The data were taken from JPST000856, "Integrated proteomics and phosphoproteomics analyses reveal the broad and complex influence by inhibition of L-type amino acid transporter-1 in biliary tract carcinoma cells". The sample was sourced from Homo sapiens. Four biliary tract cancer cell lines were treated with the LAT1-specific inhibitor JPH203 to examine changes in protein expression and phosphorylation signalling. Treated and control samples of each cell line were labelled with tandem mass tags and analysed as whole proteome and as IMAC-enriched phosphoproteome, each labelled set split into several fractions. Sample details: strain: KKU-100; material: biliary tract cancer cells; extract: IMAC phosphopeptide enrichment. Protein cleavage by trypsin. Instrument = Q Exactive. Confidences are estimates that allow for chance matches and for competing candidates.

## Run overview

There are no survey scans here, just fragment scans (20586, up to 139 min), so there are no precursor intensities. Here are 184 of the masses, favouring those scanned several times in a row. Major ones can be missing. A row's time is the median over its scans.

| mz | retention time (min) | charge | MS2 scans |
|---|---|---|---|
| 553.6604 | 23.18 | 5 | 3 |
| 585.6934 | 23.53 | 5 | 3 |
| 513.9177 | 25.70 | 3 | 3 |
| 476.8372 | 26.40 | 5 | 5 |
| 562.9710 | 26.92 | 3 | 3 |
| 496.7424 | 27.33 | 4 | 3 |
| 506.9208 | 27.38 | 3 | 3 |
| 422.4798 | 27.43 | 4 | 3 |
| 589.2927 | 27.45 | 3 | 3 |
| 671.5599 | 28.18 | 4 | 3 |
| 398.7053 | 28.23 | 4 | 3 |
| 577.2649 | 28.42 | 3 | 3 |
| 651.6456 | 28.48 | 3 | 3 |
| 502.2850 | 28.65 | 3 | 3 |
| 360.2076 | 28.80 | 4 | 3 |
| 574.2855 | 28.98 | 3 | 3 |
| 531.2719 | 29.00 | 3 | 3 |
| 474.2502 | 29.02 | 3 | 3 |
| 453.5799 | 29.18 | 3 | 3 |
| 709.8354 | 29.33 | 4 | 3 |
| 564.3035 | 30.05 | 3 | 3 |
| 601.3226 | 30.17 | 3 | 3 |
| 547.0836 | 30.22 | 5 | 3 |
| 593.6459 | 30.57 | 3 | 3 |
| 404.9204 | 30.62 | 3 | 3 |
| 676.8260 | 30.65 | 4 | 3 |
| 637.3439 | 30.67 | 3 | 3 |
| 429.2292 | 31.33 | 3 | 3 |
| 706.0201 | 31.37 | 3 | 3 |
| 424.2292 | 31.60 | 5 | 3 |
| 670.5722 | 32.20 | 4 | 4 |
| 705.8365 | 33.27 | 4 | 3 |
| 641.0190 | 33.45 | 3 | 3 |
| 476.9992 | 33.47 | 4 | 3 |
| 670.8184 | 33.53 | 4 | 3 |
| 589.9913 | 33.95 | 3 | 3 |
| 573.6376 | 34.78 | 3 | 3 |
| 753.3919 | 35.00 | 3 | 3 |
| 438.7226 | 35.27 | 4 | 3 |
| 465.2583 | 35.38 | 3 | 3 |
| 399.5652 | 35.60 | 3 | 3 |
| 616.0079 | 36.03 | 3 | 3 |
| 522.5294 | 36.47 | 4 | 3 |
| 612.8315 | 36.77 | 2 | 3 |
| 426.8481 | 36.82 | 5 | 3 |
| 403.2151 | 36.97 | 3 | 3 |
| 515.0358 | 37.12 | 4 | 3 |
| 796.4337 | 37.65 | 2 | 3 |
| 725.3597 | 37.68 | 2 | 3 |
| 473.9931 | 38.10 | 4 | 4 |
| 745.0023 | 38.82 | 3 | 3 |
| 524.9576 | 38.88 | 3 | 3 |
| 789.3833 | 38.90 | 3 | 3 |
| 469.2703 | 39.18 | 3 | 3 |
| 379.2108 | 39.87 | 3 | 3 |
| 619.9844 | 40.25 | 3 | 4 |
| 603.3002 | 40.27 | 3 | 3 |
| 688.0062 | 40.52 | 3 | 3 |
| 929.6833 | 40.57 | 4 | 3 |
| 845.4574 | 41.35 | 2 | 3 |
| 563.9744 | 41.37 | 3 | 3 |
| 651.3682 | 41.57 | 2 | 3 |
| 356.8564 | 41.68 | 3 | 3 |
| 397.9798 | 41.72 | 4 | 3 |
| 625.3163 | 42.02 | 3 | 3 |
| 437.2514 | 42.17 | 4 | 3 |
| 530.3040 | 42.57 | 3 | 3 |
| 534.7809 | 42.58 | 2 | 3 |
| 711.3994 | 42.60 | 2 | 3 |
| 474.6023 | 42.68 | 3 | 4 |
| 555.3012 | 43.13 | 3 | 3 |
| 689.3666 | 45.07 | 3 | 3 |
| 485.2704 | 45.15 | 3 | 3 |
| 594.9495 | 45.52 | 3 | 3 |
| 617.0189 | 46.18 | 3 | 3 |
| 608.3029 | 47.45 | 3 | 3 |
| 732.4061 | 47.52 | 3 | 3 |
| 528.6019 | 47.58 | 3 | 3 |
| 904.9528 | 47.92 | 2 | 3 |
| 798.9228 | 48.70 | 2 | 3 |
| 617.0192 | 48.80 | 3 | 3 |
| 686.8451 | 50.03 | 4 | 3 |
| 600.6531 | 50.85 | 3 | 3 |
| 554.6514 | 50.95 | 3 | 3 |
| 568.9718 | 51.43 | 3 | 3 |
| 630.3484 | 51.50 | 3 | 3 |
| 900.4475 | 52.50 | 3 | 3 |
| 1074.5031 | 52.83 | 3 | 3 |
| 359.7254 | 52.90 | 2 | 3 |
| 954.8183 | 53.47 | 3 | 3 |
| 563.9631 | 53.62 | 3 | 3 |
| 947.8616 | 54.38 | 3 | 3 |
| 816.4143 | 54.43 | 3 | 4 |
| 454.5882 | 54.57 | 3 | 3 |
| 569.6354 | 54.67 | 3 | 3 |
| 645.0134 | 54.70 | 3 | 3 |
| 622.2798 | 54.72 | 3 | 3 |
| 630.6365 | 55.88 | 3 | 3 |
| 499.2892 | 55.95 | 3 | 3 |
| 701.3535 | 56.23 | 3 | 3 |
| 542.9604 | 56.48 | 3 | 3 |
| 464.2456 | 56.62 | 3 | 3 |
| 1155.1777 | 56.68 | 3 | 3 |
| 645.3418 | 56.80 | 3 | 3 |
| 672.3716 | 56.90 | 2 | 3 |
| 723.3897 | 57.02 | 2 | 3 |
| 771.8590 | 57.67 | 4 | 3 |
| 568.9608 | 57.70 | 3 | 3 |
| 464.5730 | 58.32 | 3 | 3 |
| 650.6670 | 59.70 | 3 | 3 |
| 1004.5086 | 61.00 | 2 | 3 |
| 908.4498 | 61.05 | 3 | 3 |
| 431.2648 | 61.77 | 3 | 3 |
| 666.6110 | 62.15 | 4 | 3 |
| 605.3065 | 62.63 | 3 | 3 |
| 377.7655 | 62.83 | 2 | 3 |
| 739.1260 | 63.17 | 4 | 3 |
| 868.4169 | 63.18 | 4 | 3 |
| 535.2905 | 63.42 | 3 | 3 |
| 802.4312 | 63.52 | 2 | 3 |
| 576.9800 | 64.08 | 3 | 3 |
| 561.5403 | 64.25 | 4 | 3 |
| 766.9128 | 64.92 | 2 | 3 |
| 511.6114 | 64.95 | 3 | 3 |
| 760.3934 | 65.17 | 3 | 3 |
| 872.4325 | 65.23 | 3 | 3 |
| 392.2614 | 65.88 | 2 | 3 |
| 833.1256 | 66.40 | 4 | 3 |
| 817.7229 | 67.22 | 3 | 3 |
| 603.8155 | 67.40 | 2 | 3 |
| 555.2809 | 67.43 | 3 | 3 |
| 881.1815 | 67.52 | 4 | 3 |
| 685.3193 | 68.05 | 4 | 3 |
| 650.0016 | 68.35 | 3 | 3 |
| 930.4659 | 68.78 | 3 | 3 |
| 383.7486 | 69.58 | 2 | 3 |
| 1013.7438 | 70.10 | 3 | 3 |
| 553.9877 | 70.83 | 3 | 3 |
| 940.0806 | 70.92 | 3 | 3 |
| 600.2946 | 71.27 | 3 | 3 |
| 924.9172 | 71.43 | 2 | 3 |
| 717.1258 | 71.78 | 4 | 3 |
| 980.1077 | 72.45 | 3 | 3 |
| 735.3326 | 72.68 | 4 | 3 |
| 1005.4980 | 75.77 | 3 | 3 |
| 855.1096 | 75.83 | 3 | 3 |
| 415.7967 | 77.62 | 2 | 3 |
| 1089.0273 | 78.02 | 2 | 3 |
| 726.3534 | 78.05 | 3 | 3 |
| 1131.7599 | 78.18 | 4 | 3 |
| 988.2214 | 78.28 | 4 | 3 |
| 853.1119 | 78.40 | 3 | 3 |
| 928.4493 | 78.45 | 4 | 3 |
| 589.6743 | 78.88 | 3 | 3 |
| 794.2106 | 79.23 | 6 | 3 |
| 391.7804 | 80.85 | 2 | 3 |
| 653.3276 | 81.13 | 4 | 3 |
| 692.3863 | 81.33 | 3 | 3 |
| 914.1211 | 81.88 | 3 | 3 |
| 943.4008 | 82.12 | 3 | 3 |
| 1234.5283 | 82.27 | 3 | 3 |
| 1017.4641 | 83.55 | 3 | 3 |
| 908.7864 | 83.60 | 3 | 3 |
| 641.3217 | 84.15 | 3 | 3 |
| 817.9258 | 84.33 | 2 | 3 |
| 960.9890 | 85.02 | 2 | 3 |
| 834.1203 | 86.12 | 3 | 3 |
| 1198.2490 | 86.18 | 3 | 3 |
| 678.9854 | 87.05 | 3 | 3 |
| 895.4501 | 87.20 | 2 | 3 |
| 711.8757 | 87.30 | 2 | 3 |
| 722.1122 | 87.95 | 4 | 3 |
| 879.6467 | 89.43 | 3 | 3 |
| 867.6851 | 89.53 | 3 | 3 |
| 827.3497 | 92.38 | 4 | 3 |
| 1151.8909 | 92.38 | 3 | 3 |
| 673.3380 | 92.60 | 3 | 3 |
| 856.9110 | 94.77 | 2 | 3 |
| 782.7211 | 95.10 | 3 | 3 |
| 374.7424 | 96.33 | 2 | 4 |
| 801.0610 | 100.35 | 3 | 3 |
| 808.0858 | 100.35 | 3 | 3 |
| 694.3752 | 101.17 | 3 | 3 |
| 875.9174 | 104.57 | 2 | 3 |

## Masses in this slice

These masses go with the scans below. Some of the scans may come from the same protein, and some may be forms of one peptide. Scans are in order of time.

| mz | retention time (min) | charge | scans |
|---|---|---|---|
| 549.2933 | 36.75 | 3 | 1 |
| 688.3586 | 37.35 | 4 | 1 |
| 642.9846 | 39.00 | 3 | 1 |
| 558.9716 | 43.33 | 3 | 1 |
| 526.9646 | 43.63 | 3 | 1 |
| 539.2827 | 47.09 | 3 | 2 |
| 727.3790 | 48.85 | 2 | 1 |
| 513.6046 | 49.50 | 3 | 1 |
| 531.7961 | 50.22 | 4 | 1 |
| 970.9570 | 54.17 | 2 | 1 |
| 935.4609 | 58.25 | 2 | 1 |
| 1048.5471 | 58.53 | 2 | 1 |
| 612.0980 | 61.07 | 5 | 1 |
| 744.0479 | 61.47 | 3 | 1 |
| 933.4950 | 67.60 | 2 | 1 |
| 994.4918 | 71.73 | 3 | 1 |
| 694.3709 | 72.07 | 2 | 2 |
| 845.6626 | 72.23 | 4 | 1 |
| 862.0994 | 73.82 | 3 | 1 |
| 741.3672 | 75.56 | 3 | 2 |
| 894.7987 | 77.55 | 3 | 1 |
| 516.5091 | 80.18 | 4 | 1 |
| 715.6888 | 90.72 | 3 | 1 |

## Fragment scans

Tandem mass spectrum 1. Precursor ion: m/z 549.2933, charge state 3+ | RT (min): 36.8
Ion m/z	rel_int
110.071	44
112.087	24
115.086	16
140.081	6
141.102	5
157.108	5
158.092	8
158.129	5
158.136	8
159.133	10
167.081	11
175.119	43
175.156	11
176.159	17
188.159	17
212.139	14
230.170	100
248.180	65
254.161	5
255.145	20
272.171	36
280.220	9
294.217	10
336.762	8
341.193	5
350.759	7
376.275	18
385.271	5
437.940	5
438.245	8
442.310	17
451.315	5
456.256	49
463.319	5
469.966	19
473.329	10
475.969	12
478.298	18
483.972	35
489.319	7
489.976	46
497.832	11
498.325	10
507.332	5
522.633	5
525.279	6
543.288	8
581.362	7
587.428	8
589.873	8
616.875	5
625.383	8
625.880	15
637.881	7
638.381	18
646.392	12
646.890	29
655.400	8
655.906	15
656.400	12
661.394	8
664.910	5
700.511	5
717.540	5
Possible identities:
  [+229.1629]-K[+229.1629]LS[+79.9663]RS[+79.9663]PSPR [50%]
  [+229.1629]-K[+229.1629]LS[+79.9663]RSPS[+79.9663]PR [45%]
Source protein: Serine/arginine-rich splicing factor 11 (SRSF11, Q05519)
Interpreted peaks, assuming the first:
* 112.087 = immonium R-NH3
* 157.108 = y1-H2O
* 158.092 = y1-NH3
* 175.119 = y1
* 230.170 = cleaved tag
* 254.161 = y2-H2O
* 255.145 = y2-NH3
* 272.171 = y2
* 294.217 = b1²⁺
* 341.193 = y3-H2O
* 350.759 = b2²⁺
* 385.271 = b3-H3PO4²⁺
* 438.245 = y4-H2O
* 456.256 = y4
* 463.319 = b4-H3PO4²⁺
* 525.279 = y5-H3PO4
* 543.288 = precursor-H2O³⁺
* 587.428 = b1
* 700.511 = b2

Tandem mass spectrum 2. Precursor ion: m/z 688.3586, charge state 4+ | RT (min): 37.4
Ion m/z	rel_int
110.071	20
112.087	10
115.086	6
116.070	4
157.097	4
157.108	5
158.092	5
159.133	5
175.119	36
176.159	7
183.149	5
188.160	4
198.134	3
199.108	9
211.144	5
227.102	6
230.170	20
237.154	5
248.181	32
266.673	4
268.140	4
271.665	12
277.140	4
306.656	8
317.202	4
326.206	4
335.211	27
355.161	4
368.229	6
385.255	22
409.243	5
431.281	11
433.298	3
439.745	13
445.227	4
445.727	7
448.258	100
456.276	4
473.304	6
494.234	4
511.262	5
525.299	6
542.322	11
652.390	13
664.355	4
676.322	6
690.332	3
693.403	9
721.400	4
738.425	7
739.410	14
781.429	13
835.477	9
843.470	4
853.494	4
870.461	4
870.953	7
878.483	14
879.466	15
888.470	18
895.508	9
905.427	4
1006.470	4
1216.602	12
Possible identities:
  [+229.1629]-SRS[+79.9663]PITTNHRPSPDPEQRPLR [85%]
  something else [15%]
Source protein: Transcription factor ETV6 (ETV6, P41212)
Interpreted peaks:
* 110.071 = immonium H
* 112.087 = immonium R-NH3
* 157.108 = y1-H2O
* 158.092 = y1-NH3
* 175.119 = y1
* 183.149 = int PI-CO
* 199.108 = int PE-CO
* 211.144 = int PI
* 227.102 = int PE
* 230.170 = cleaved tag
* 237.154 = b2²⁺
* 271.665 = b3-H3PO4²⁺
* 317.202 = b1
* 335.211 = y5²⁺
* 355.161 = int PEQ
* 368.229 = y3-NH3
* 385.255 = y3
* 439.745 = y7-NH3²⁺
* 448.258 = y7²⁺
* 456.276 = b2-NH3
* 473.304 = b2
* 511.262 = int PEQR
* 542.322 = b3-H3PO4
* 652.390 = y5-NH3
* 721.400 = int PEQRPL
* 781.429 = y6-NH3
* 878.483 = y7-NH3
* 879.466 = b14-H3PO4²⁺
* 895.508 = y7

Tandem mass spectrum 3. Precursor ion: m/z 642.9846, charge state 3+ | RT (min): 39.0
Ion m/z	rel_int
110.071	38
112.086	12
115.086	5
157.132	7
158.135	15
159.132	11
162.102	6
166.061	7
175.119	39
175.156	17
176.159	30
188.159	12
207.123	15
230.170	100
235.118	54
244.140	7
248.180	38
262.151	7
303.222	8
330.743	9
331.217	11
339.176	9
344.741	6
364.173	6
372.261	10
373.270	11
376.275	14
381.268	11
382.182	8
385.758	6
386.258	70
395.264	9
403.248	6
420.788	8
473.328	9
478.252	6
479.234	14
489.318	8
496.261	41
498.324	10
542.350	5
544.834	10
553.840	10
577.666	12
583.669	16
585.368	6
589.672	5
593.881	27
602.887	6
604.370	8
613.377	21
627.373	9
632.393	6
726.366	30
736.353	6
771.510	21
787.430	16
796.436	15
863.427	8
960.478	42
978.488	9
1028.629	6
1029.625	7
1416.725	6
Possible identities:
  [+229.1629]-TK[+229.1629]T[+79.9663]PHT[+79.9663]FPHSR [98%]
Source protein: Pericentriolar material 1 protein (PCM1, Q15154)
Interpreted peaks:
* 110.071 = immonium H
* 112.086 = immonium R-NH3
* 175.119 = y1
* 230.170 = cleaved tag
* 244.140 = y2-H2O
* 262.151 = y2
* 303.222 = a1
* 331.217 = b1
* 344.741 = b2²⁺
* 382.182 = y3-NH3
* 386.258 = b3-H3PO4²⁺
* 478.252 = y4-H2O
* 479.234 = y4-NH3
* 496.261 = y4
* 726.366 = y6-H3PO4
* 771.510 = b3-H3PO4
* 863.427 = y7-H3PO4
* 960.478 = y8-H3PO4

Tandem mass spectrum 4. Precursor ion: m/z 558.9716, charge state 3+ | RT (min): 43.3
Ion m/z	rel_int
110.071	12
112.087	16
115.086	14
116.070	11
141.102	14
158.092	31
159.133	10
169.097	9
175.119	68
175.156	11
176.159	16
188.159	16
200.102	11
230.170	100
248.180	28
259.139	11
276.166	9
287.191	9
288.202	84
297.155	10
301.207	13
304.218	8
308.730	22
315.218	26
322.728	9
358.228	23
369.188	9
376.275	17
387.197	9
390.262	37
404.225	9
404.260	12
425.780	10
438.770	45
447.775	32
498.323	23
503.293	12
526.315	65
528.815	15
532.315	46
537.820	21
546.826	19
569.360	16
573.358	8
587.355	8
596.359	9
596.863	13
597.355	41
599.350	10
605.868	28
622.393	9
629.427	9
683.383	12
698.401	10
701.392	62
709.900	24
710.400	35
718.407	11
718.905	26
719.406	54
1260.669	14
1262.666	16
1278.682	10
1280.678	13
Possible identities:
  [+229.1629]-GK[+229.1629]YS[+79.9663]PTVQTR [99%]
Source protein: Periplakin (PPL, O60437)
Interpreted peaks:
* 112.087 = immonium R-NH3
* 158.092 = y1-NH3
* 175.119 = y1
* 230.170 = cleaved tag
* 259.139 = y2-NH3
* 276.166 = y2
* 287.191 = b1
* 322.728 = b2²⁺
* 387.197 = y3-NH3
* 404.225 = y3
* 404.260 = b3²⁺
* 438.770 = b4-H3PO4²⁺
* 503.293 = y4
* 526.315 = precursor-H3PO4³⁺
* 537.820 = b6-H3PO4²⁺
* 587.355 = b7-H3PO4²⁺
* 683.383 = y6-H2O
* 701.392 = y6

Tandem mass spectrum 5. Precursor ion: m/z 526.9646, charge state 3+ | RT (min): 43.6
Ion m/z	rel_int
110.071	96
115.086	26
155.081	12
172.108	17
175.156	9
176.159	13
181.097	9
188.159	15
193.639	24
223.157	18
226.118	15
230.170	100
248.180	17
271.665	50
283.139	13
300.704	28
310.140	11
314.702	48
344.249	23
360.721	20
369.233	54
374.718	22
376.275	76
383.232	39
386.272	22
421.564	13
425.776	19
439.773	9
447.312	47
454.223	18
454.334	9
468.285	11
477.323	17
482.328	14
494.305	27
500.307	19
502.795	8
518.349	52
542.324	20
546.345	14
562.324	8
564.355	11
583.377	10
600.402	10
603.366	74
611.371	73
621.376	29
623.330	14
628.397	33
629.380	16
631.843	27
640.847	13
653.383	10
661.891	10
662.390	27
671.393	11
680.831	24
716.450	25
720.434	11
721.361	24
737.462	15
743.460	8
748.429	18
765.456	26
Possible identities:
  [+229.1629]-RIEHLGS[+79.9663]TK[+229.1629] [98%]
Source protein: Tensin-2 (TNS2, Q63HR2)
Interpreted peaks:
* 110.071 = immonium H
* 193.639 = b1²⁺
* 230.170 = cleaved tag
* 314.702 = b3²⁺
* 374.718 = b4-NH3²⁺
* 376.275 = y1
* 383.232 = b4²⁺
* 386.272 = b1
* 439.773 = b5²⁺
* 468.285 = b6²⁺
* 477.323 = y2
* 482.328 = b2-NH3
* 494.305 = precursor-H3PO4³⁺
* 502.795 = b7-H3PO4²⁺
* 546.345 = y3-H3PO4
* 600.402 = a3
* 603.366 = y4-H3PO4
* 611.371 = b3-NH3
* 628.397 = b3
* 716.450 = y5-H3PO4
* 737.462 = a4
* 748.429 = b4-NH3
* 765.456 = b4

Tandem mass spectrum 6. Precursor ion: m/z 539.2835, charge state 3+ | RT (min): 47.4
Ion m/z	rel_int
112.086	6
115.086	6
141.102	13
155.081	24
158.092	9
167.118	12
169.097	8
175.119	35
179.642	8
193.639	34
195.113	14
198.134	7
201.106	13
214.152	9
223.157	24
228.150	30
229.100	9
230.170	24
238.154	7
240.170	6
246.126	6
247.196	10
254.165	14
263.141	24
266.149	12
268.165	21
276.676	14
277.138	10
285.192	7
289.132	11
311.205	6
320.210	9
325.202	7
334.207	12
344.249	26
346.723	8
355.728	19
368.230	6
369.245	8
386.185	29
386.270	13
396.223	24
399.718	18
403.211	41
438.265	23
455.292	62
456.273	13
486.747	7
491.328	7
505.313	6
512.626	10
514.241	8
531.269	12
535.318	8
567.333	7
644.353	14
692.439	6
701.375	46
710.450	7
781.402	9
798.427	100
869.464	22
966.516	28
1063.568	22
Possible identities:
  [+229.1629]-RS[+79.9663]PPAPGLQPMR [99%]
Source protein: Fos-related antigen 2 (FOSL2, P15408)
Interpreted peaks:
* 112.086 = immonium R-NH3
* 141.102 = int PA-CO
* 155.081 = int PG
* 158.092 = y1-NH3
* 167.118 = int PP-CO
* 169.097 = int PA
* 175.119 = y1
* 193.639 = b1²⁺
* 195.113 = int PP
* 201.106 = int PM-CO
* 228.150 = b2-H3PO4²⁺
* 229.100 = int PM
* 230.170 = cleaved tag
* 266.149 = int PPA
* 268.165 = int PGL
* 276.676 = b3-H3PO4²⁺
* 277.138 = b2²⁺
* 289.132 = y2-NH3
* 325.202 = b4-H3PO4²⁺
* 386.185 = y3-NH3
* 386.270 = b1
* 396.223 = int PGLQ
* 399.718 = y7²⁺
* 403.211 = y3
* 455.292 = b2-H3PO4
* 486.747 = b7²⁺
* 514.241 = y4-NH3
* 531.269 = y4
* 644.353 = y5
* 701.375 = y6
* 781.402 = y7-NH3
* 798.427 = y7
* 869.464 = y8
* 966.516 = y9
* 1063.568 = y10

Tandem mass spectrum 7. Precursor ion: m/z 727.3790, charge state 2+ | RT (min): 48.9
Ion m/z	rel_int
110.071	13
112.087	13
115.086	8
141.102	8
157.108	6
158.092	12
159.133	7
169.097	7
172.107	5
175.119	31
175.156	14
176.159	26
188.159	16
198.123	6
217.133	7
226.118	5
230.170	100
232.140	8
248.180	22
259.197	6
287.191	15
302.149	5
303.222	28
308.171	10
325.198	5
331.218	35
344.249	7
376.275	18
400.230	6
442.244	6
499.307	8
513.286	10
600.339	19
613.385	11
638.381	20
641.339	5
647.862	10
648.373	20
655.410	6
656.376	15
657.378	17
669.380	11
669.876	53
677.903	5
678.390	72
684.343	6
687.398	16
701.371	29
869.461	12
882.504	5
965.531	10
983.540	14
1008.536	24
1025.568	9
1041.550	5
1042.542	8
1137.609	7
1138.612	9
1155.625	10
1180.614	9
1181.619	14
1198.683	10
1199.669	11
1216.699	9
Possible identities:
  [+229.1629]-TPARPFGS[+79.9663]VGR [99%]
Source protein: Centrosomal protein of 170 kDa protein B (CEP170B, Q9Y4F5)
Interpreted peaks:
* 112.087 = immonium R-NH3
* 157.108 = y1-H2O
* 158.092 = y1-NH3
* 175.119 = y1
* 230.170 = cleaved tag
* 232.140 = y2
* 302.149 = int PFG
* 303.222 = a1
* 325.198 = int PAR
* 331.218 = b1
* 400.230 = y4-H3PO4
* 499.307 = b3
* 513.286 = b8-H3PO4²⁺
* 638.381 = b4-NH3
* 655.410 = b4
* 678.390 = precursor-H3PO4²⁺
* 701.371 = y7-H3PO4
* 882.504 = b6-NH3
* 1025.568 = b8-H3PO4

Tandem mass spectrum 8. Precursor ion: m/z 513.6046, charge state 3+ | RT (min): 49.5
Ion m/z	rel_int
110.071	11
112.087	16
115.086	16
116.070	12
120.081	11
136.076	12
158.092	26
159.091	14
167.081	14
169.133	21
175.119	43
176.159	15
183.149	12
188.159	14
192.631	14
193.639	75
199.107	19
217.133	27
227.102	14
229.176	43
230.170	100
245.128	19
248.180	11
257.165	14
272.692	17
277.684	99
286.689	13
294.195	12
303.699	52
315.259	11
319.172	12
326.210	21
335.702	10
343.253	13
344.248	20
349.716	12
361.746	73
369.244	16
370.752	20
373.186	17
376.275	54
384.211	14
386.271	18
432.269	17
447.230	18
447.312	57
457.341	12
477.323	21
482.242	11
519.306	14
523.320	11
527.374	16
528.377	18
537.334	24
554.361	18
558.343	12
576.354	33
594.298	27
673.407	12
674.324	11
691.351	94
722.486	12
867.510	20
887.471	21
Possible identities:
  [+229.1629]-RVS[+79.9663]PVPFQSGR [99%]
Source protein: Mitogen-activated protein kinase kinase kinase 1 (MAP3K1, Q13233)
Interpreted peaks:
* 112.087 = immonium R-NH3
* 120.081 = immonium F
* 158.092 = y1-NH3
* 175.119 = y1
* 193.639 = b1²⁺
* 230.170 = cleaved tag
* 277.684 = b3-H3PO4²⁺
* 319.172 = y3
* 326.210 = b4-H3PO4²⁺
* 373.186 = int PFQ
* 386.271 = b1
* 447.230 = y4
* 457.341 = a2
* 554.361 = b3-H3PO4
* 594.298 = y5
* 674.324 = y6-NH3
* 691.351 = y6
* 887.471 = y8

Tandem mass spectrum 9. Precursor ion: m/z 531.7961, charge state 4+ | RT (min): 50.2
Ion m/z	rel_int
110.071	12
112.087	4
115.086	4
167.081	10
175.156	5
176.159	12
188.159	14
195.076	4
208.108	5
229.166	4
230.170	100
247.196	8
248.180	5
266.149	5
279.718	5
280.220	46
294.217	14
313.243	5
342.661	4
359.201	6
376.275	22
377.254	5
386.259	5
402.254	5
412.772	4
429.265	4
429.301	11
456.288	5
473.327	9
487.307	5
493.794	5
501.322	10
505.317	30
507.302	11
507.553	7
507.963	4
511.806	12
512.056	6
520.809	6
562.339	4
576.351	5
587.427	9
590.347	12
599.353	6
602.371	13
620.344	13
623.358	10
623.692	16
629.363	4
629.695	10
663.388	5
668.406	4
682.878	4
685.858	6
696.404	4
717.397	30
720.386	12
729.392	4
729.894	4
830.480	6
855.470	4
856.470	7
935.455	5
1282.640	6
Possible identities:
  [+229.1629]-K[+229.1629]PS[+79.9663]ASERLPDEK[+229.1629] [75%]
  [+229.1629]-K[+229.1629]PSAS[+79.9663]ERLPDEK[+229.1629] [25%]
Source protein: Pericentriolar material 1 protein (PCM1, Q15154)
Interpreted peaks, assuming the first:
* 112.087 = immonium R-NH3
* 230.170 = cleaved tag
* 294.217 = b1²⁺
* 359.201 = y4²⁺
* 376.275 = y1
* 377.254 = b3-H3PO4²⁺
* 412.772 = b4-H3PO4²⁺
* 456.288 = b5-H3PO4²⁺
* 487.307 = y2-H2O
* 493.794 = y6²⁺
* 505.317 = y2
* 507.302 = precursor-H3PO4⁴⁺
* 507.553 = precursor-H3PO4⁴⁺ M+1
* 520.809 = b6-H3PO4²⁺
* 587.427 = b1
* 620.344 = y3
* 717.397 = y4
* 720.386 = y11-H3PO4²⁺
* 830.480 = y5

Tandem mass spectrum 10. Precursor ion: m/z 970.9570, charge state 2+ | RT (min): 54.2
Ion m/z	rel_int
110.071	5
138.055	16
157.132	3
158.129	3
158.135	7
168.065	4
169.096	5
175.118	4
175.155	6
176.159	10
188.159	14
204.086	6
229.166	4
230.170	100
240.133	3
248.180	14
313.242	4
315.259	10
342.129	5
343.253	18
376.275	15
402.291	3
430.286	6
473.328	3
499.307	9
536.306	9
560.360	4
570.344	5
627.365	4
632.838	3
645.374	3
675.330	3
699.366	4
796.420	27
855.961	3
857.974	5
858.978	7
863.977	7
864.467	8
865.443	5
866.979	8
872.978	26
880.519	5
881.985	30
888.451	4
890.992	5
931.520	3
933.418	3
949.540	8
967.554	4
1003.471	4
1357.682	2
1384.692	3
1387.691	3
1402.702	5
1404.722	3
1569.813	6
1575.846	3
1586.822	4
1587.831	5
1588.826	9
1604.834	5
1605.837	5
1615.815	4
Possible identities:
  [+229.1629]-LSS[+79.9663]AGPRS[+79.9663]PYC[+57.0215]K[+229.1629] [98%]
Source protein: ATPase family AAA domain-containing protein 2 (ATAD2, Q6PL18)
Interpreted peaks:
* 230.170 = cleaved tag
* 315.259 = a1
* 343.253 = b1
* 376.275 = y1
* 402.291 = a2
* 430.286 = b2
* 499.307 = b3-H3PO4
* 536.306 = y2
* 570.344 = b4-H3PO4
* 627.365 = b5-H3PO4
* 699.366 = y3
* 796.420 = y4
* 865.443 = y5-H3PO4
* 880.519 = b7-H3PO4

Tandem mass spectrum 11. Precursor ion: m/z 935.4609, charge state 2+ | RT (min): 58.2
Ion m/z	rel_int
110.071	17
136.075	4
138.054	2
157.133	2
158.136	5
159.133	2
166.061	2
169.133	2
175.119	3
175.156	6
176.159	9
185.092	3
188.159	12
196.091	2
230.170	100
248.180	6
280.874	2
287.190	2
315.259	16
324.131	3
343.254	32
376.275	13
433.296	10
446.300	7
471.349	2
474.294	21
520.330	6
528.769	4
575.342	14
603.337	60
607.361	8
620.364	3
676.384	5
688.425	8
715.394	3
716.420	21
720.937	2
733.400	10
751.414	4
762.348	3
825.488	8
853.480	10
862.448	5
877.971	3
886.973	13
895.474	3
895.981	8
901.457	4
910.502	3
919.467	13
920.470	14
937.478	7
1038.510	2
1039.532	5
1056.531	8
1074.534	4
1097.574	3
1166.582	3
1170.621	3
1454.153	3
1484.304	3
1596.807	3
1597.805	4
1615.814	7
Possible identities:
  [+229.1629]-LMELHGEGS[+79.9663]SSGK[+229.1629] [95%]
Source protein: Small ribosomal subunit protein eS1 (RPS3A, P61247)
Interpreted peaks:
* 110.071 = immonium H
* 230.170 = cleaved tag
* 315.259 = a1
* 324.131 = int HGE
* 343.254 = b1
* 376.275 = y1
* 433.296 = y2
* 446.300 = a2
* 474.294 = b2
* 520.330 = y3
* 528.769 = y9-H3PO4²⁺
* 575.342 = a3
* 603.337 = b3
* 607.361 = y4
* 676.384 = y5-H3PO4
* 688.425 = a4
* 716.420 = b4
* 733.400 = y6-H3PO4
* 825.488 = a5
* 853.480 = b5
* 862.448 = y7-H3PO4
* 910.502 = b6
* 919.467 = y8-H3PO4
* 920.470 = y8-H3PO4 M+1
* 1056.531 = y9-H3PO4

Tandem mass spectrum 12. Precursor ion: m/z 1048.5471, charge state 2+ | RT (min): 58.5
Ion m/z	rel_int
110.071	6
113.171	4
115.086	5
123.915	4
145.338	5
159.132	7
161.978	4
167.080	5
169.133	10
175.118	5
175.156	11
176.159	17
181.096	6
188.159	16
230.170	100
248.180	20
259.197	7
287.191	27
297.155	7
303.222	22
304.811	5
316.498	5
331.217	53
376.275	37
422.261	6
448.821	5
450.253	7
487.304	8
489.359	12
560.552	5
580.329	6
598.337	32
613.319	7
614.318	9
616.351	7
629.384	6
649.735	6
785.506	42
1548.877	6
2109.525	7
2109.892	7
Possible identities:
  [+229.1629]-TPSTPVAC[+57.0215]ST[+79.9663]PAQLK[+229.1629] [45%]
  [+229.1629]-TPST[+79.9663]PVAC[+57.0215]STPAQLK[+229.1629] [20%]
  [+229.1629]-TPSTPVAC[+57.0215]S[+79.9663]TPAQLK[+229.1629] [15%]
  something else [20%]
Source protein: ATPase family AAA domain-containing protein 2 (ATAD2, Q6PL18)
Interpreted peaks, assuming the first:
* 230.170 = cleaved tag
* 297.155 = int PAQ
* 303.222 = a1
* 331.217 = b1
* 376.275 = y1
* 487.304 = a3
* 489.359 = y2
* 598.337 = b4-H2O
* 616.351 = b4
* 785.506 = y5

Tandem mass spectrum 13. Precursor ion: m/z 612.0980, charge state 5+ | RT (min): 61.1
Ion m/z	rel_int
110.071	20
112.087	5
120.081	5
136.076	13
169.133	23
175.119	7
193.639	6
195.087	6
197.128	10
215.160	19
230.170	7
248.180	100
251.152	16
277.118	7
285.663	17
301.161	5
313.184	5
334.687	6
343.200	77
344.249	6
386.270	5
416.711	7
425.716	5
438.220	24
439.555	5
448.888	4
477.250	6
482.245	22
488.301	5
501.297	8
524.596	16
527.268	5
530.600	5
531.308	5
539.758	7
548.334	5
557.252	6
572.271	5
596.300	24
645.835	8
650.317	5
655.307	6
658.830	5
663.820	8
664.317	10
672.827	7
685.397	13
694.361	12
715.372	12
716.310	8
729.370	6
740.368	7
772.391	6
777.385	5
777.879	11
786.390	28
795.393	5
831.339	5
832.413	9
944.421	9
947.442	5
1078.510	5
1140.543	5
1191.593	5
Possible identities: unassigned

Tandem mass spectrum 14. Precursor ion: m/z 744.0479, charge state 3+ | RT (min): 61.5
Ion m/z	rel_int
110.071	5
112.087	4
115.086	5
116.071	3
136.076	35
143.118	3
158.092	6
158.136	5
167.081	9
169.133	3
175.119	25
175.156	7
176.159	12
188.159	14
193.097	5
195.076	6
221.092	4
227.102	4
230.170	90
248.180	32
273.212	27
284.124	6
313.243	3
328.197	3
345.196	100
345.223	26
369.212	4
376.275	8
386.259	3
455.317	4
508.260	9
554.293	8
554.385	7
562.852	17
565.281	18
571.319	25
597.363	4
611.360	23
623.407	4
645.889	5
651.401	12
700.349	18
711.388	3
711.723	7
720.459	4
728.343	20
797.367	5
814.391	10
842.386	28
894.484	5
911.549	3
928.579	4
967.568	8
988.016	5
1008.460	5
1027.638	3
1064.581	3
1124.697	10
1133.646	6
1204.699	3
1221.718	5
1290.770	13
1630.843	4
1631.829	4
Possible identities:
  [+229.1629]-NYGYNPS[+79.9663]PVK[+229.1629]PEGLR with an M+1 precursor [85%]
  something else [15%]
Source protein: Histone-lysine N-methyltransferase SETDB1 (SETDB1, Q15047)
Interpreted peaks:
* 112.087 = immonium R-NH3
* 136.076 = immonium Y
* 158.092 = y1-NH3
* 175.119 = y1
* 230.170 = cleaved tag
* 284.124 = int PEG
* 328.197 = y3-NH3
* 345.223 = y3
* 554.293 = y5-NH3
* 554.385 = int PVK[+229.1629]
* 562.852 = y8²⁺
* 571.319 = y5
* 597.363 = y9-H3PO4²⁺
* 645.889 = y10-H3PO4²⁺
* 894.484 = y14-H3PO4²⁺
* 911.549 = y6-NH3
* 928.579 = y6
* 1027.638 = y7
* 1124.697 = y8
* 1290.770 = y10-H3PO4

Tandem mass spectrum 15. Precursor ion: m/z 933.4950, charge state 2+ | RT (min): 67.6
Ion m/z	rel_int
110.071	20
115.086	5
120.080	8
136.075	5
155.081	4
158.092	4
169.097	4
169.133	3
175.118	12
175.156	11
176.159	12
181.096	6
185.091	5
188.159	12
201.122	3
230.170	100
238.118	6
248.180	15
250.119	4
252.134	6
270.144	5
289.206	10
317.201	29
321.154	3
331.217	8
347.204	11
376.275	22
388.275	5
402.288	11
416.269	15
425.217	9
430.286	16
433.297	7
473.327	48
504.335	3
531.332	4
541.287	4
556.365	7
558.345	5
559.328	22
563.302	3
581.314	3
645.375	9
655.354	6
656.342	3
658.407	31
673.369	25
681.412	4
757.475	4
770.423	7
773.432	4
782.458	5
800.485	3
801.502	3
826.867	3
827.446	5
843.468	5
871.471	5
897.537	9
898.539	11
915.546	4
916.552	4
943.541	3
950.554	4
Possible identities:
  [+229.1629]-SLENPTPPFT[+79.9663]PK[+229.1629] [98%]
Source protein: Rho guanine nucleotide exchange factor 11 (ARHGEF11, O15085)
Interpreted peaks:
* 120.080 = immonium F
* 230.170 = cleaved tag
* 289.206 = a1
* 317.201 = b1
* 376.275 = y1
* 402.288 = a2
* 430.286 = b2
* 473.327 = y2
* 531.332 = a3
* 556.365 = y3-H3PO4
* 559.328 = b3
* 645.375 = a4
* 655.354 = b4-H2O
* 656.342 = b4-NH3
* 673.369 = b4
* 770.423 = b5
* 800.485 = y5-H3PO4
* 871.471 = b6
* 897.537 = y6-H3PO4

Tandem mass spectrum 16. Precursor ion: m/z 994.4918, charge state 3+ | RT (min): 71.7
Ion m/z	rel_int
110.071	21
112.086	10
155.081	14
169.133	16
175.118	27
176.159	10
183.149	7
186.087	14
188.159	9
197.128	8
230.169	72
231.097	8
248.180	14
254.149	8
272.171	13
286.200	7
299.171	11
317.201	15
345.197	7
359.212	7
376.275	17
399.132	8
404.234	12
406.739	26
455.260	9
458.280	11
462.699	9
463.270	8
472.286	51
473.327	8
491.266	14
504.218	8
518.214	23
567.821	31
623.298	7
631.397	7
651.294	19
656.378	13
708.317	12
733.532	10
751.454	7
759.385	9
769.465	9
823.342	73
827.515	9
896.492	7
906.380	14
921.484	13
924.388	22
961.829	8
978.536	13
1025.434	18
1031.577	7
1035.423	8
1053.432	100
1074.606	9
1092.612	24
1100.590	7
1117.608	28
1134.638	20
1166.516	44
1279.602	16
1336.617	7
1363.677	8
Possible identities:
  [+229.1629]-SSSC[+57.0215]GDTELLGQATLPVGS[+79.9663]PSRPLSR [95%]
Source protein: Phospholipid transfer protein C2CD2L (C2CD2L, O14523)
Interpreted peaks:
* 112.086 = immonium R-NH3
* 169.133 = int PV-CO
* 175.118 = y1
* 186.087 = int GQ
* 197.128 = int PV
* 230.169 = cleaved tag
* 231.097 = int TE
* 254.149 = int PVG
* 299.171 = int LGQ
* 317.201 = b1
* 404.234 = b2
* 406.739 = y7²⁺
* 455.260 = y4-NH3
* 463.270 = a3
* 472.286 = y4
* 491.266 = b3
* 567.821 = y11-H3PO4²⁺
* 623.298 = a4
* 651.294 = b4
* 708.317 = b5
* 823.342 = b6
* 906.380 = b7-H2O
* 924.388 = b7
* 961.829 = precursor-H3PO4³⁺
* 1025.434 = a8
* 1035.423 = b8-H2O
* 1053.432 = b8
* 1134.638 = y11-H3PO4
* 1166.516 = b9
* 1279.602 = b10
* 1336.617 = b11

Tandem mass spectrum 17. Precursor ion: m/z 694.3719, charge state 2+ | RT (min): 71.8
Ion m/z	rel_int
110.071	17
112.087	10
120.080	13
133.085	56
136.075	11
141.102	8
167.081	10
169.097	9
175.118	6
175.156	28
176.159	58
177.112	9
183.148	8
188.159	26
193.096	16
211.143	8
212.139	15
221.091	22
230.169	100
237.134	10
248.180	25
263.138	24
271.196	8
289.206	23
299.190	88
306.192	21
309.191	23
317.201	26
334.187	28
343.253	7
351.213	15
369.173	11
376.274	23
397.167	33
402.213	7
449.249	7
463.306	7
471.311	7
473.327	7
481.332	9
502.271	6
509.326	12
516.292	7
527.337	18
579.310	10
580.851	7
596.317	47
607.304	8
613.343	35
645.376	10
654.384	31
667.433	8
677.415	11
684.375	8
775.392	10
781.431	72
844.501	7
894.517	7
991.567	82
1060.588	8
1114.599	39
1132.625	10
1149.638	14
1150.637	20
Possible identities:
  [+229.1629]-S[+79.9663]LPAGGPAPRR [85%]
  something else [15%]
Source protein: Calcium-binding protein 1 (CABP1, Q9NZU7)
Interpreted peaks:
* 112.087 = immonium R-NH3
* 175.118 = y1
* 230.169 = cleaved tag
* 369.173 = a1
* 397.167 = b1
* 509.326 = b3-H3PO4
* 579.310 = a3
* 607.304 = b3
* 645.376 = precursor-H3PO4²⁺
* 781.431 = y8
* 991.567 = y10

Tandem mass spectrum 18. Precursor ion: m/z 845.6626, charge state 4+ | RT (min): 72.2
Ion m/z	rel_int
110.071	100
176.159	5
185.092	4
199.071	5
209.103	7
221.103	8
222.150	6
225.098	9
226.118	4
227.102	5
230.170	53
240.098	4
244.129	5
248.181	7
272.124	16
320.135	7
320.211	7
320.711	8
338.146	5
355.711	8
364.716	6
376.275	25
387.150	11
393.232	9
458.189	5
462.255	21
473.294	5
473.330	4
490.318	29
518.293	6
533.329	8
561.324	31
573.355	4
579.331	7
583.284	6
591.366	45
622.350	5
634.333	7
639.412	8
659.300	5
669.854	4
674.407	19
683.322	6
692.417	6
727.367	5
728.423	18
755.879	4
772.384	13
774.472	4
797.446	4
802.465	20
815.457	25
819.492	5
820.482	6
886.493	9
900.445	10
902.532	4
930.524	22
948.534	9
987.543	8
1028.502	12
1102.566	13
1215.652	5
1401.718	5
Possible identities:
  [+229.1629]-YS[+79.9663]VLQQHAEAN[+0.9840]GVDGVDALDTASHTNK[+229.1629] [90%]
Source protein: Sortilin (SORT1, Q99523)
Interpreted peaks:
* 110.071 = immonium H
* 209.103 = int HA
* 225.098 = int SH
* 230.170 = cleaved tag
* 272.124 = int AEA
* 320.135 = int HAE-H2O
* 338.146 = int HAE
* 355.711 = y4-H2O²⁺
* 364.716 = y4²⁺
* 376.275 = y1
* 387.150 = int AEAN[+0.9840]
* 393.232 = b1
* 462.255 = b2-H3PO4
* 473.294 = y2-NH3
* 490.318 = y2
* 561.324 = b3-H3PO4
* 573.355 = y3-H2O
* 583.284 = b7²⁺
* 591.366 = y3
* 634.333 = b9-H3PO4²⁺
* 659.300 = b3
* 669.854 = b10-H3PO4²⁺
* 674.407 = b4-H3PO4
* 683.322 = b9²⁺
* 727.367 = b11-H3PO4²⁺
* 728.423 = y4
* 755.879 = b12-H3PO4²⁺
* 772.384 = b4
* 797.446 = y5-H2O
* 802.465 = b5-H3PO4
* 815.457 = y5
* 886.493 = y6
* 900.445 = b5
* 930.524 = b6-H3PO4
* 987.543 = y7
* 1028.502 = b6
* 1102.566 = y8
* 1215.652 = y9
* 1401.718 = y11

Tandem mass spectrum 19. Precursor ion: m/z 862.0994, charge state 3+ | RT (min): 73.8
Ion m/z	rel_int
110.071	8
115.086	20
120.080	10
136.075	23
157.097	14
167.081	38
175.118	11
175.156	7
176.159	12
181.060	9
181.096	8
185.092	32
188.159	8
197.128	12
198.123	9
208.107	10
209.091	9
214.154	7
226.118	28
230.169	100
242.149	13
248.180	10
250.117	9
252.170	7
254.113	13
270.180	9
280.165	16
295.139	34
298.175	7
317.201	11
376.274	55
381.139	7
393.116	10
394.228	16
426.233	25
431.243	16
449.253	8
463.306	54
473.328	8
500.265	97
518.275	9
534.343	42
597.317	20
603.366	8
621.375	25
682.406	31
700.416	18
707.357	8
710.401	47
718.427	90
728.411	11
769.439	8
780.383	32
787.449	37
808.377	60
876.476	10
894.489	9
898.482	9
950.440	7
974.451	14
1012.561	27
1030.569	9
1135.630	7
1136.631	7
Possible identities:
  [+229.1629]-SNS[+79.9663]PLPSIQLQPQS[+79.9663]PSASK[+229.1629] [99%]
Source protein: Protocadherin-1 (PCDH1, Q08174)
Interpreted peaks:
* 157.097 = int PS-CO
* 167.081 = int PS-H2O
* 185.092 = int PS
* 198.123 = int QP-CO
* 214.154 = int IQ-CO
* 226.118 = int QP
* 230.169 = cleaved tag
* 242.149 = int IQ
* 280.165 = int LPS-H2O
* 298.175 = int LPS
* 317.201 = b1
* 376.274 = y1
* 393.116 = int PQS[+79.9663]
* 394.228 = y6-H3PO4²⁺
* 426.233 = int PSIQ
* 431.243 = b2
* 463.306 = y2
* 500.265 = b3-H3PO4
* 534.343 = y3
* 597.317 = b4-H3PO4
* 603.366 = y4-H2O
* 621.375 = y4
* 700.416 = y5-H2O
* 710.401 = b5-H3PO4
* 718.427 = y5
* 780.383 = a5
* 787.449 = y6-H3PO4
* 808.377 = b5
* 894.489 = b7-H3PO4
* 974.451 = b7-H2O
* 1012.561 = y8-H3PO4
* 1135.630 = b9-H3PO4
* 1136.631 = b9-H3PO4 M+1

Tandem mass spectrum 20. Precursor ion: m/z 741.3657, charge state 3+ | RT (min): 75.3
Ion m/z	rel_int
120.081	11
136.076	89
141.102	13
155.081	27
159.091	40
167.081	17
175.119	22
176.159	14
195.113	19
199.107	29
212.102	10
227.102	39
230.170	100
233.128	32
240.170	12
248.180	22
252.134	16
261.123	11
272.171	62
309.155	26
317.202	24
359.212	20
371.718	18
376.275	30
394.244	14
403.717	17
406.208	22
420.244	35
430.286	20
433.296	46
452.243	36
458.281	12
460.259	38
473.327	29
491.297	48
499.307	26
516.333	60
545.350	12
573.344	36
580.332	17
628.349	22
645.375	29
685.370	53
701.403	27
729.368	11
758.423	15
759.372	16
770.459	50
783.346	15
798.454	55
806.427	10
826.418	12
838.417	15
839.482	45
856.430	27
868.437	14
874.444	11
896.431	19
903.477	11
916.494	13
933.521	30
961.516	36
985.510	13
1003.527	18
Possible identities:
  [+229.1629]-SLS[+79.9663]EGLYPYPPEM[+15.9949]GK[+229.1629] [99%]
Source protein: Tensin-2 (TNS2, Q63HR2)
Interpreted peaks:
* 136.076 = immonium Y
* 230.170 = cleaved tag
* 317.202 = b1
* 371.718 = y5-CH4SO²⁺
* 376.275 = y1
* 403.717 = y5²⁺
* 420.244 = y6-CH4SO²⁺
* 430.286 = b2
* 433.296 = y2
* 452.243 = y6²⁺
* 499.307 = b3-H3PO4
* 516.333 = y3-CH4SO
* 580.332 = y3
* 628.349 = b4-H3PO4
* 645.375 = y4-CH4SO
* 685.370 = b5-H3PO4
* 783.346 = b5
* 798.454 = b6-H3PO4
* 806.427 = y5
* 839.482 = y6-CH4SO
* 868.437 = a6
* 896.431 = b6
* 903.477 = y6
* 961.516 = b7-H3PO4

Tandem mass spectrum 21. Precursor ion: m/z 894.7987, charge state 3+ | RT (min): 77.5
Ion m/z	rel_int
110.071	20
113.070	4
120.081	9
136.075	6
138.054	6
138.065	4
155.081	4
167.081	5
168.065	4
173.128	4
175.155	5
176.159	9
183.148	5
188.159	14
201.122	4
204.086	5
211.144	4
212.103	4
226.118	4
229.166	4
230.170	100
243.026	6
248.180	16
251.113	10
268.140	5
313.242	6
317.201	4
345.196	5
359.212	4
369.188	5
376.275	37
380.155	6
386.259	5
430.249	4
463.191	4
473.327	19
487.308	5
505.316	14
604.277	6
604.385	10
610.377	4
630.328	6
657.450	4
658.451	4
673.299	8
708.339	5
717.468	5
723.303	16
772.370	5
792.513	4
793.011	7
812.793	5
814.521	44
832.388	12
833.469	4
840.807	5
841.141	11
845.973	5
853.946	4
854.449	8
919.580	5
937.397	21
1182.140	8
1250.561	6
Possible identities:
  [+42.0106]-S[+79.9663]REM[+15.9949]QDVDLAEVK[+229.1629]PLVEK[+229.1629] [90%]
Source protein: Protein NDRG1 (NDRG1, Q92597)
Interpreted peaks:
* 230.170 = cleaved tag
* 268.140 = b2-H3PO4
* 376.275 = y1
* 487.308 = y2-H2O
* 505.316 = y2
* 604.385 = y3
* 717.468 = y4
* 792.513 = y10²⁺
* 793.011 = y10²⁺ M+1
* 814.521 = y5

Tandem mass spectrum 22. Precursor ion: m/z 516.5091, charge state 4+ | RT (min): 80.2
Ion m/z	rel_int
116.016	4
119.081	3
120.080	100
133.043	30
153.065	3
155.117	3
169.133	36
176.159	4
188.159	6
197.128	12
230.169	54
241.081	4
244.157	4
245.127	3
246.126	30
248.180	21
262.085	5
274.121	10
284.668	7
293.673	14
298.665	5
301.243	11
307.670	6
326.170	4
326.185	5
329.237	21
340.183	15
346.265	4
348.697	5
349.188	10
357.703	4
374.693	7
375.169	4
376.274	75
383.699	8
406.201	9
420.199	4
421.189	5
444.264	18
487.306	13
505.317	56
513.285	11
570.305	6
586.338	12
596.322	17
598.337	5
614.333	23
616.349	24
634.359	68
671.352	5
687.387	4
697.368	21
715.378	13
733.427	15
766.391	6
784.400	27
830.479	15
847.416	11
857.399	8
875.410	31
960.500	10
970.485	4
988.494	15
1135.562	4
Possible identities:
  [+229.1629]-VDS[+79.9663]TTC[+57.0215]LFPVEEK[+229.1629] [80%]
  [+229.1629]-VDST[+79.9663]TC[+57.0215]LFPVEEK[+229.1629] [15%]
Source protein: Glutamine--fructose-6-phosphate aminotransferase [isomerizing] 1 (GFPT1, Q06210)
Interpreted peaks, assuming the first:
* 120.080 = immonium F
* 133.043 = immonium C(cam)
* 169.133 = int PV-CO
* 197.128 = int PV
* 230.169 = cleaved tag
* 244.157 = y2-H2O²⁺
* 245.127 = int FP
* 246.126 = int C[+57.0215]L-CO
* 262.085 = int TC[+57.0215]
* 274.121 = int C[+57.0215]L
* 301.243 = a1
* 326.170 = int PVE
* 329.237 = b1
* 375.169 = int TC[+57.0215]L
* 376.274 = y1
* 421.189 = int C[+57.0215]LF
* 444.264 = b2
* 487.306 = y2-H2O
* 505.317 = y2
* 513.285 = b3-H3PO4
* 614.333 = b4-H3PO4
* 616.349 = y3-H2O
* 634.359 = y3
* 715.378 = b5-H3PO4
* 733.427 = y4
* 830.479 = y5
* 875.410 = b6-H3PO4
* 988.494 = b7-H3PO4
* 1135.562 = b8-H3PO4

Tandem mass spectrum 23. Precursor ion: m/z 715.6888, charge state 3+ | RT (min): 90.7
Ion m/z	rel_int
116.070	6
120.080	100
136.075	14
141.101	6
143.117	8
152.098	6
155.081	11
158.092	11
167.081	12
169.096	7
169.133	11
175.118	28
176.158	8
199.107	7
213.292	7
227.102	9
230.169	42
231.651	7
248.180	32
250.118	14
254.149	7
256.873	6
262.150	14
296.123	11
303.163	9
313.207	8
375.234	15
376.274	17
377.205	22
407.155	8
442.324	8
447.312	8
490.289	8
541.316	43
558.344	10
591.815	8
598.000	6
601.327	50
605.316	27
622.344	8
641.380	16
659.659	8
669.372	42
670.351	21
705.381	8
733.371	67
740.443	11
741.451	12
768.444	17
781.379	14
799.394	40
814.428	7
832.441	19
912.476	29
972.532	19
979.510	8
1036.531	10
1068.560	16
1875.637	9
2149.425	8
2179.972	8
Possible identities:
  [+229.1629]-M[+15.9949]IDQVFGVLES[+79.9663]PELSR [99%]
Source protein: Centrosomal protein of 170 kDa protein B (CEP170B, Q9Y4F5)
Interpreted peaks:
* 120.080 = immonium F
* 158.092 = y1-NH3
* 175.118 = y1
* 199.107 = int PE-CO
* 227.102 = int PE
* 230.169 = cleaved tag
* 262.150 = y2
* 375.234 = y3
* 377.205 = b1
* 490.289 = b2
* 541.316 = b3-CH4SO
* 601.327 = y5
* 605.316 = b3
* 669.372 = b4-CH4SO
* 670.351 = y6-H3PO4
* 705.381 = a4
* 733.371 = b4
* 768.444 = b5-CH4SO
* 799.394 = y7-H3PO4
* 814.428 = b5-H2O
* 832.441 = b5
* 912.476 = y8-H3PO4
* 972.532 = b7-CH4SO
* 979.510 = b6
* 1036.531 = b7
* 1068.560 = y10-H3PO4

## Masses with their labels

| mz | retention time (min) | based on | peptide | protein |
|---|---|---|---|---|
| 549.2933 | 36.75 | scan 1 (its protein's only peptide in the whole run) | [+229.1629]-K[+229.1629]LS[+79.9663]RS[+79.9663]PSPR (site uncertain) | SRSF11 (rests on one peptide) |
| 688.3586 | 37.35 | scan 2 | [+229.1629]-SRS[+79.9663]PITTNHRPSPDPEQRPLR | ETV6 |
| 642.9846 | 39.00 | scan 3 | [+229.1629]-TK[+229.1629]T[+79.9663]PHT[+79.9663]FPHSR | PCM1 |
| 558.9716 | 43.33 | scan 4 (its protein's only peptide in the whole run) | [+229.1629]-GK[+229.1629]YS[+79.9663]PTVQTR | PPL (rests on one peptide) |
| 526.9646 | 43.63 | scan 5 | [+229.1629]-RIEHLGS[+79.9663]TK[+229.1629] | TNS2 |
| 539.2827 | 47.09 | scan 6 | [+229.1629]-RS[+79.9663]PPAPGLQPMR | FOSL2 |
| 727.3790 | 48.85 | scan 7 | [+229.1629]-TPARPFGS[+79.9663]VGR | CEP170B |
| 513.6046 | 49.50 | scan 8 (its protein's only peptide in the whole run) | [+229.1629]-RVS[+79.9663]PVPFQSGR | MAP3K1 (rests on one peptide) |
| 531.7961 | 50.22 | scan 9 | [+229.1629]-K[+229.1629]PS[+79.9663]ASERLPDEK[+229.1629] (site uncertain) | PCM1 |
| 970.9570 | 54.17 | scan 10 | [+229.1629]-LSS[+79.9663]AGPRS[+79.9663]PYC[+57.0215]K[+229.1629] | ATAD2 |
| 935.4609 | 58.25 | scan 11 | [+229.1629]-LMELHGEGS[+79.9663]SSGK[+229.1629] | RPS3A |
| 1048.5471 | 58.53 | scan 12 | [+229.1629]-TPSTPVAC[+57.0215]ST[+79.9663]PAQLK[+229.1629] (site uncertain) | ATAD2 |
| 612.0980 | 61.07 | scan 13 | no label | - |
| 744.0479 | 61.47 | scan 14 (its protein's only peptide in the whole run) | [+229.1629]-NYGYNPS[+79.9663]PVK[+229.1629]PEGLR with an M+1 precursor | SETDB1 (rests on one peptide) |
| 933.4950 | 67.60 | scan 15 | [+229.1629]-SLENPTPPFT[+79.9663]PK[+229.1629] | ARHGEF11 |
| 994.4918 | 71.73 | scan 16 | [+229.1629]-SSSC[+57.0215]GDTELLGQATLPVGS[+79.9663]PSRPLSR | C2CD2L |
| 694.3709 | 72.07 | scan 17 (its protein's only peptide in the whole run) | [+229.1629]-S[+79.9663]LPAGGPAPRR | CABP1 (rests on one peptide) |
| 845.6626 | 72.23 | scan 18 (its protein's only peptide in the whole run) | [+229.1629]-YS[+79.9663]VLQQHAEAN[+0.9840]GVDGVDALDTASHTNK[+229.1629] | SORT1 (rests on one peptide) |
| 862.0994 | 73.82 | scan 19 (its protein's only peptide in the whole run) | [+229.1629]-SNS[+79.9663]PLPSIQLQPQS[+79.9663]PSASK[+229.1629] | PCDH1 (rests on one peptide) |
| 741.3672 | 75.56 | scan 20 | [+229.1629]-SLS[+79.9663]EGLYPYPPEM[+15.9949]GK[+229.1629] | TNS2 |
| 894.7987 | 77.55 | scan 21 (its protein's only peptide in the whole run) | [+42.0106]-S[+79.9663]REM[+15.9949]QDVDLAEVK[+229.1629]PLVEK[+229.1629] | NDRG1 (rests on one peptide) |
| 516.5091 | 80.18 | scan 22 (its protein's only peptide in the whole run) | [+229.1629]-VDS[+79.9663]TTC[+57.0215]LFPVEEK[+229.1629] (site uncertain) | GFPT1 (rests on one peptide) |
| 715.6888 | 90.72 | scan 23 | [+229.1629]-M[+15.9949]IDQVFGVLES[+79.9663]PELSR | CEP170B |

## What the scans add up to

- Scans 3 and 9: 2 peptides of Pericentriolar material 1 protein (PCM1, Q15154). These scans cover residues 77-87 and 382-393 of its 2024 residues.
- Scans 5 and 20: 2 peptides of Tensin-2 (TNS2, Q63HR2). These scans cover residues 96-104 and 646-660 of its 1409 residues.
- Scans 7 and 23: 2 peptides of Centrosomal protein of 170 kDa protein B (CEP170B, Q9Y4F5). These scans cover residues 485-495 and 587-602 of its 1589 residues.
- Scans 10 and 12: 2 peptides of ATPase family AAA domain-containing protein 2 (ATAD2, Q6PL18). These scans cover residues 335-346 and 1149-1163 of its 1390 residues.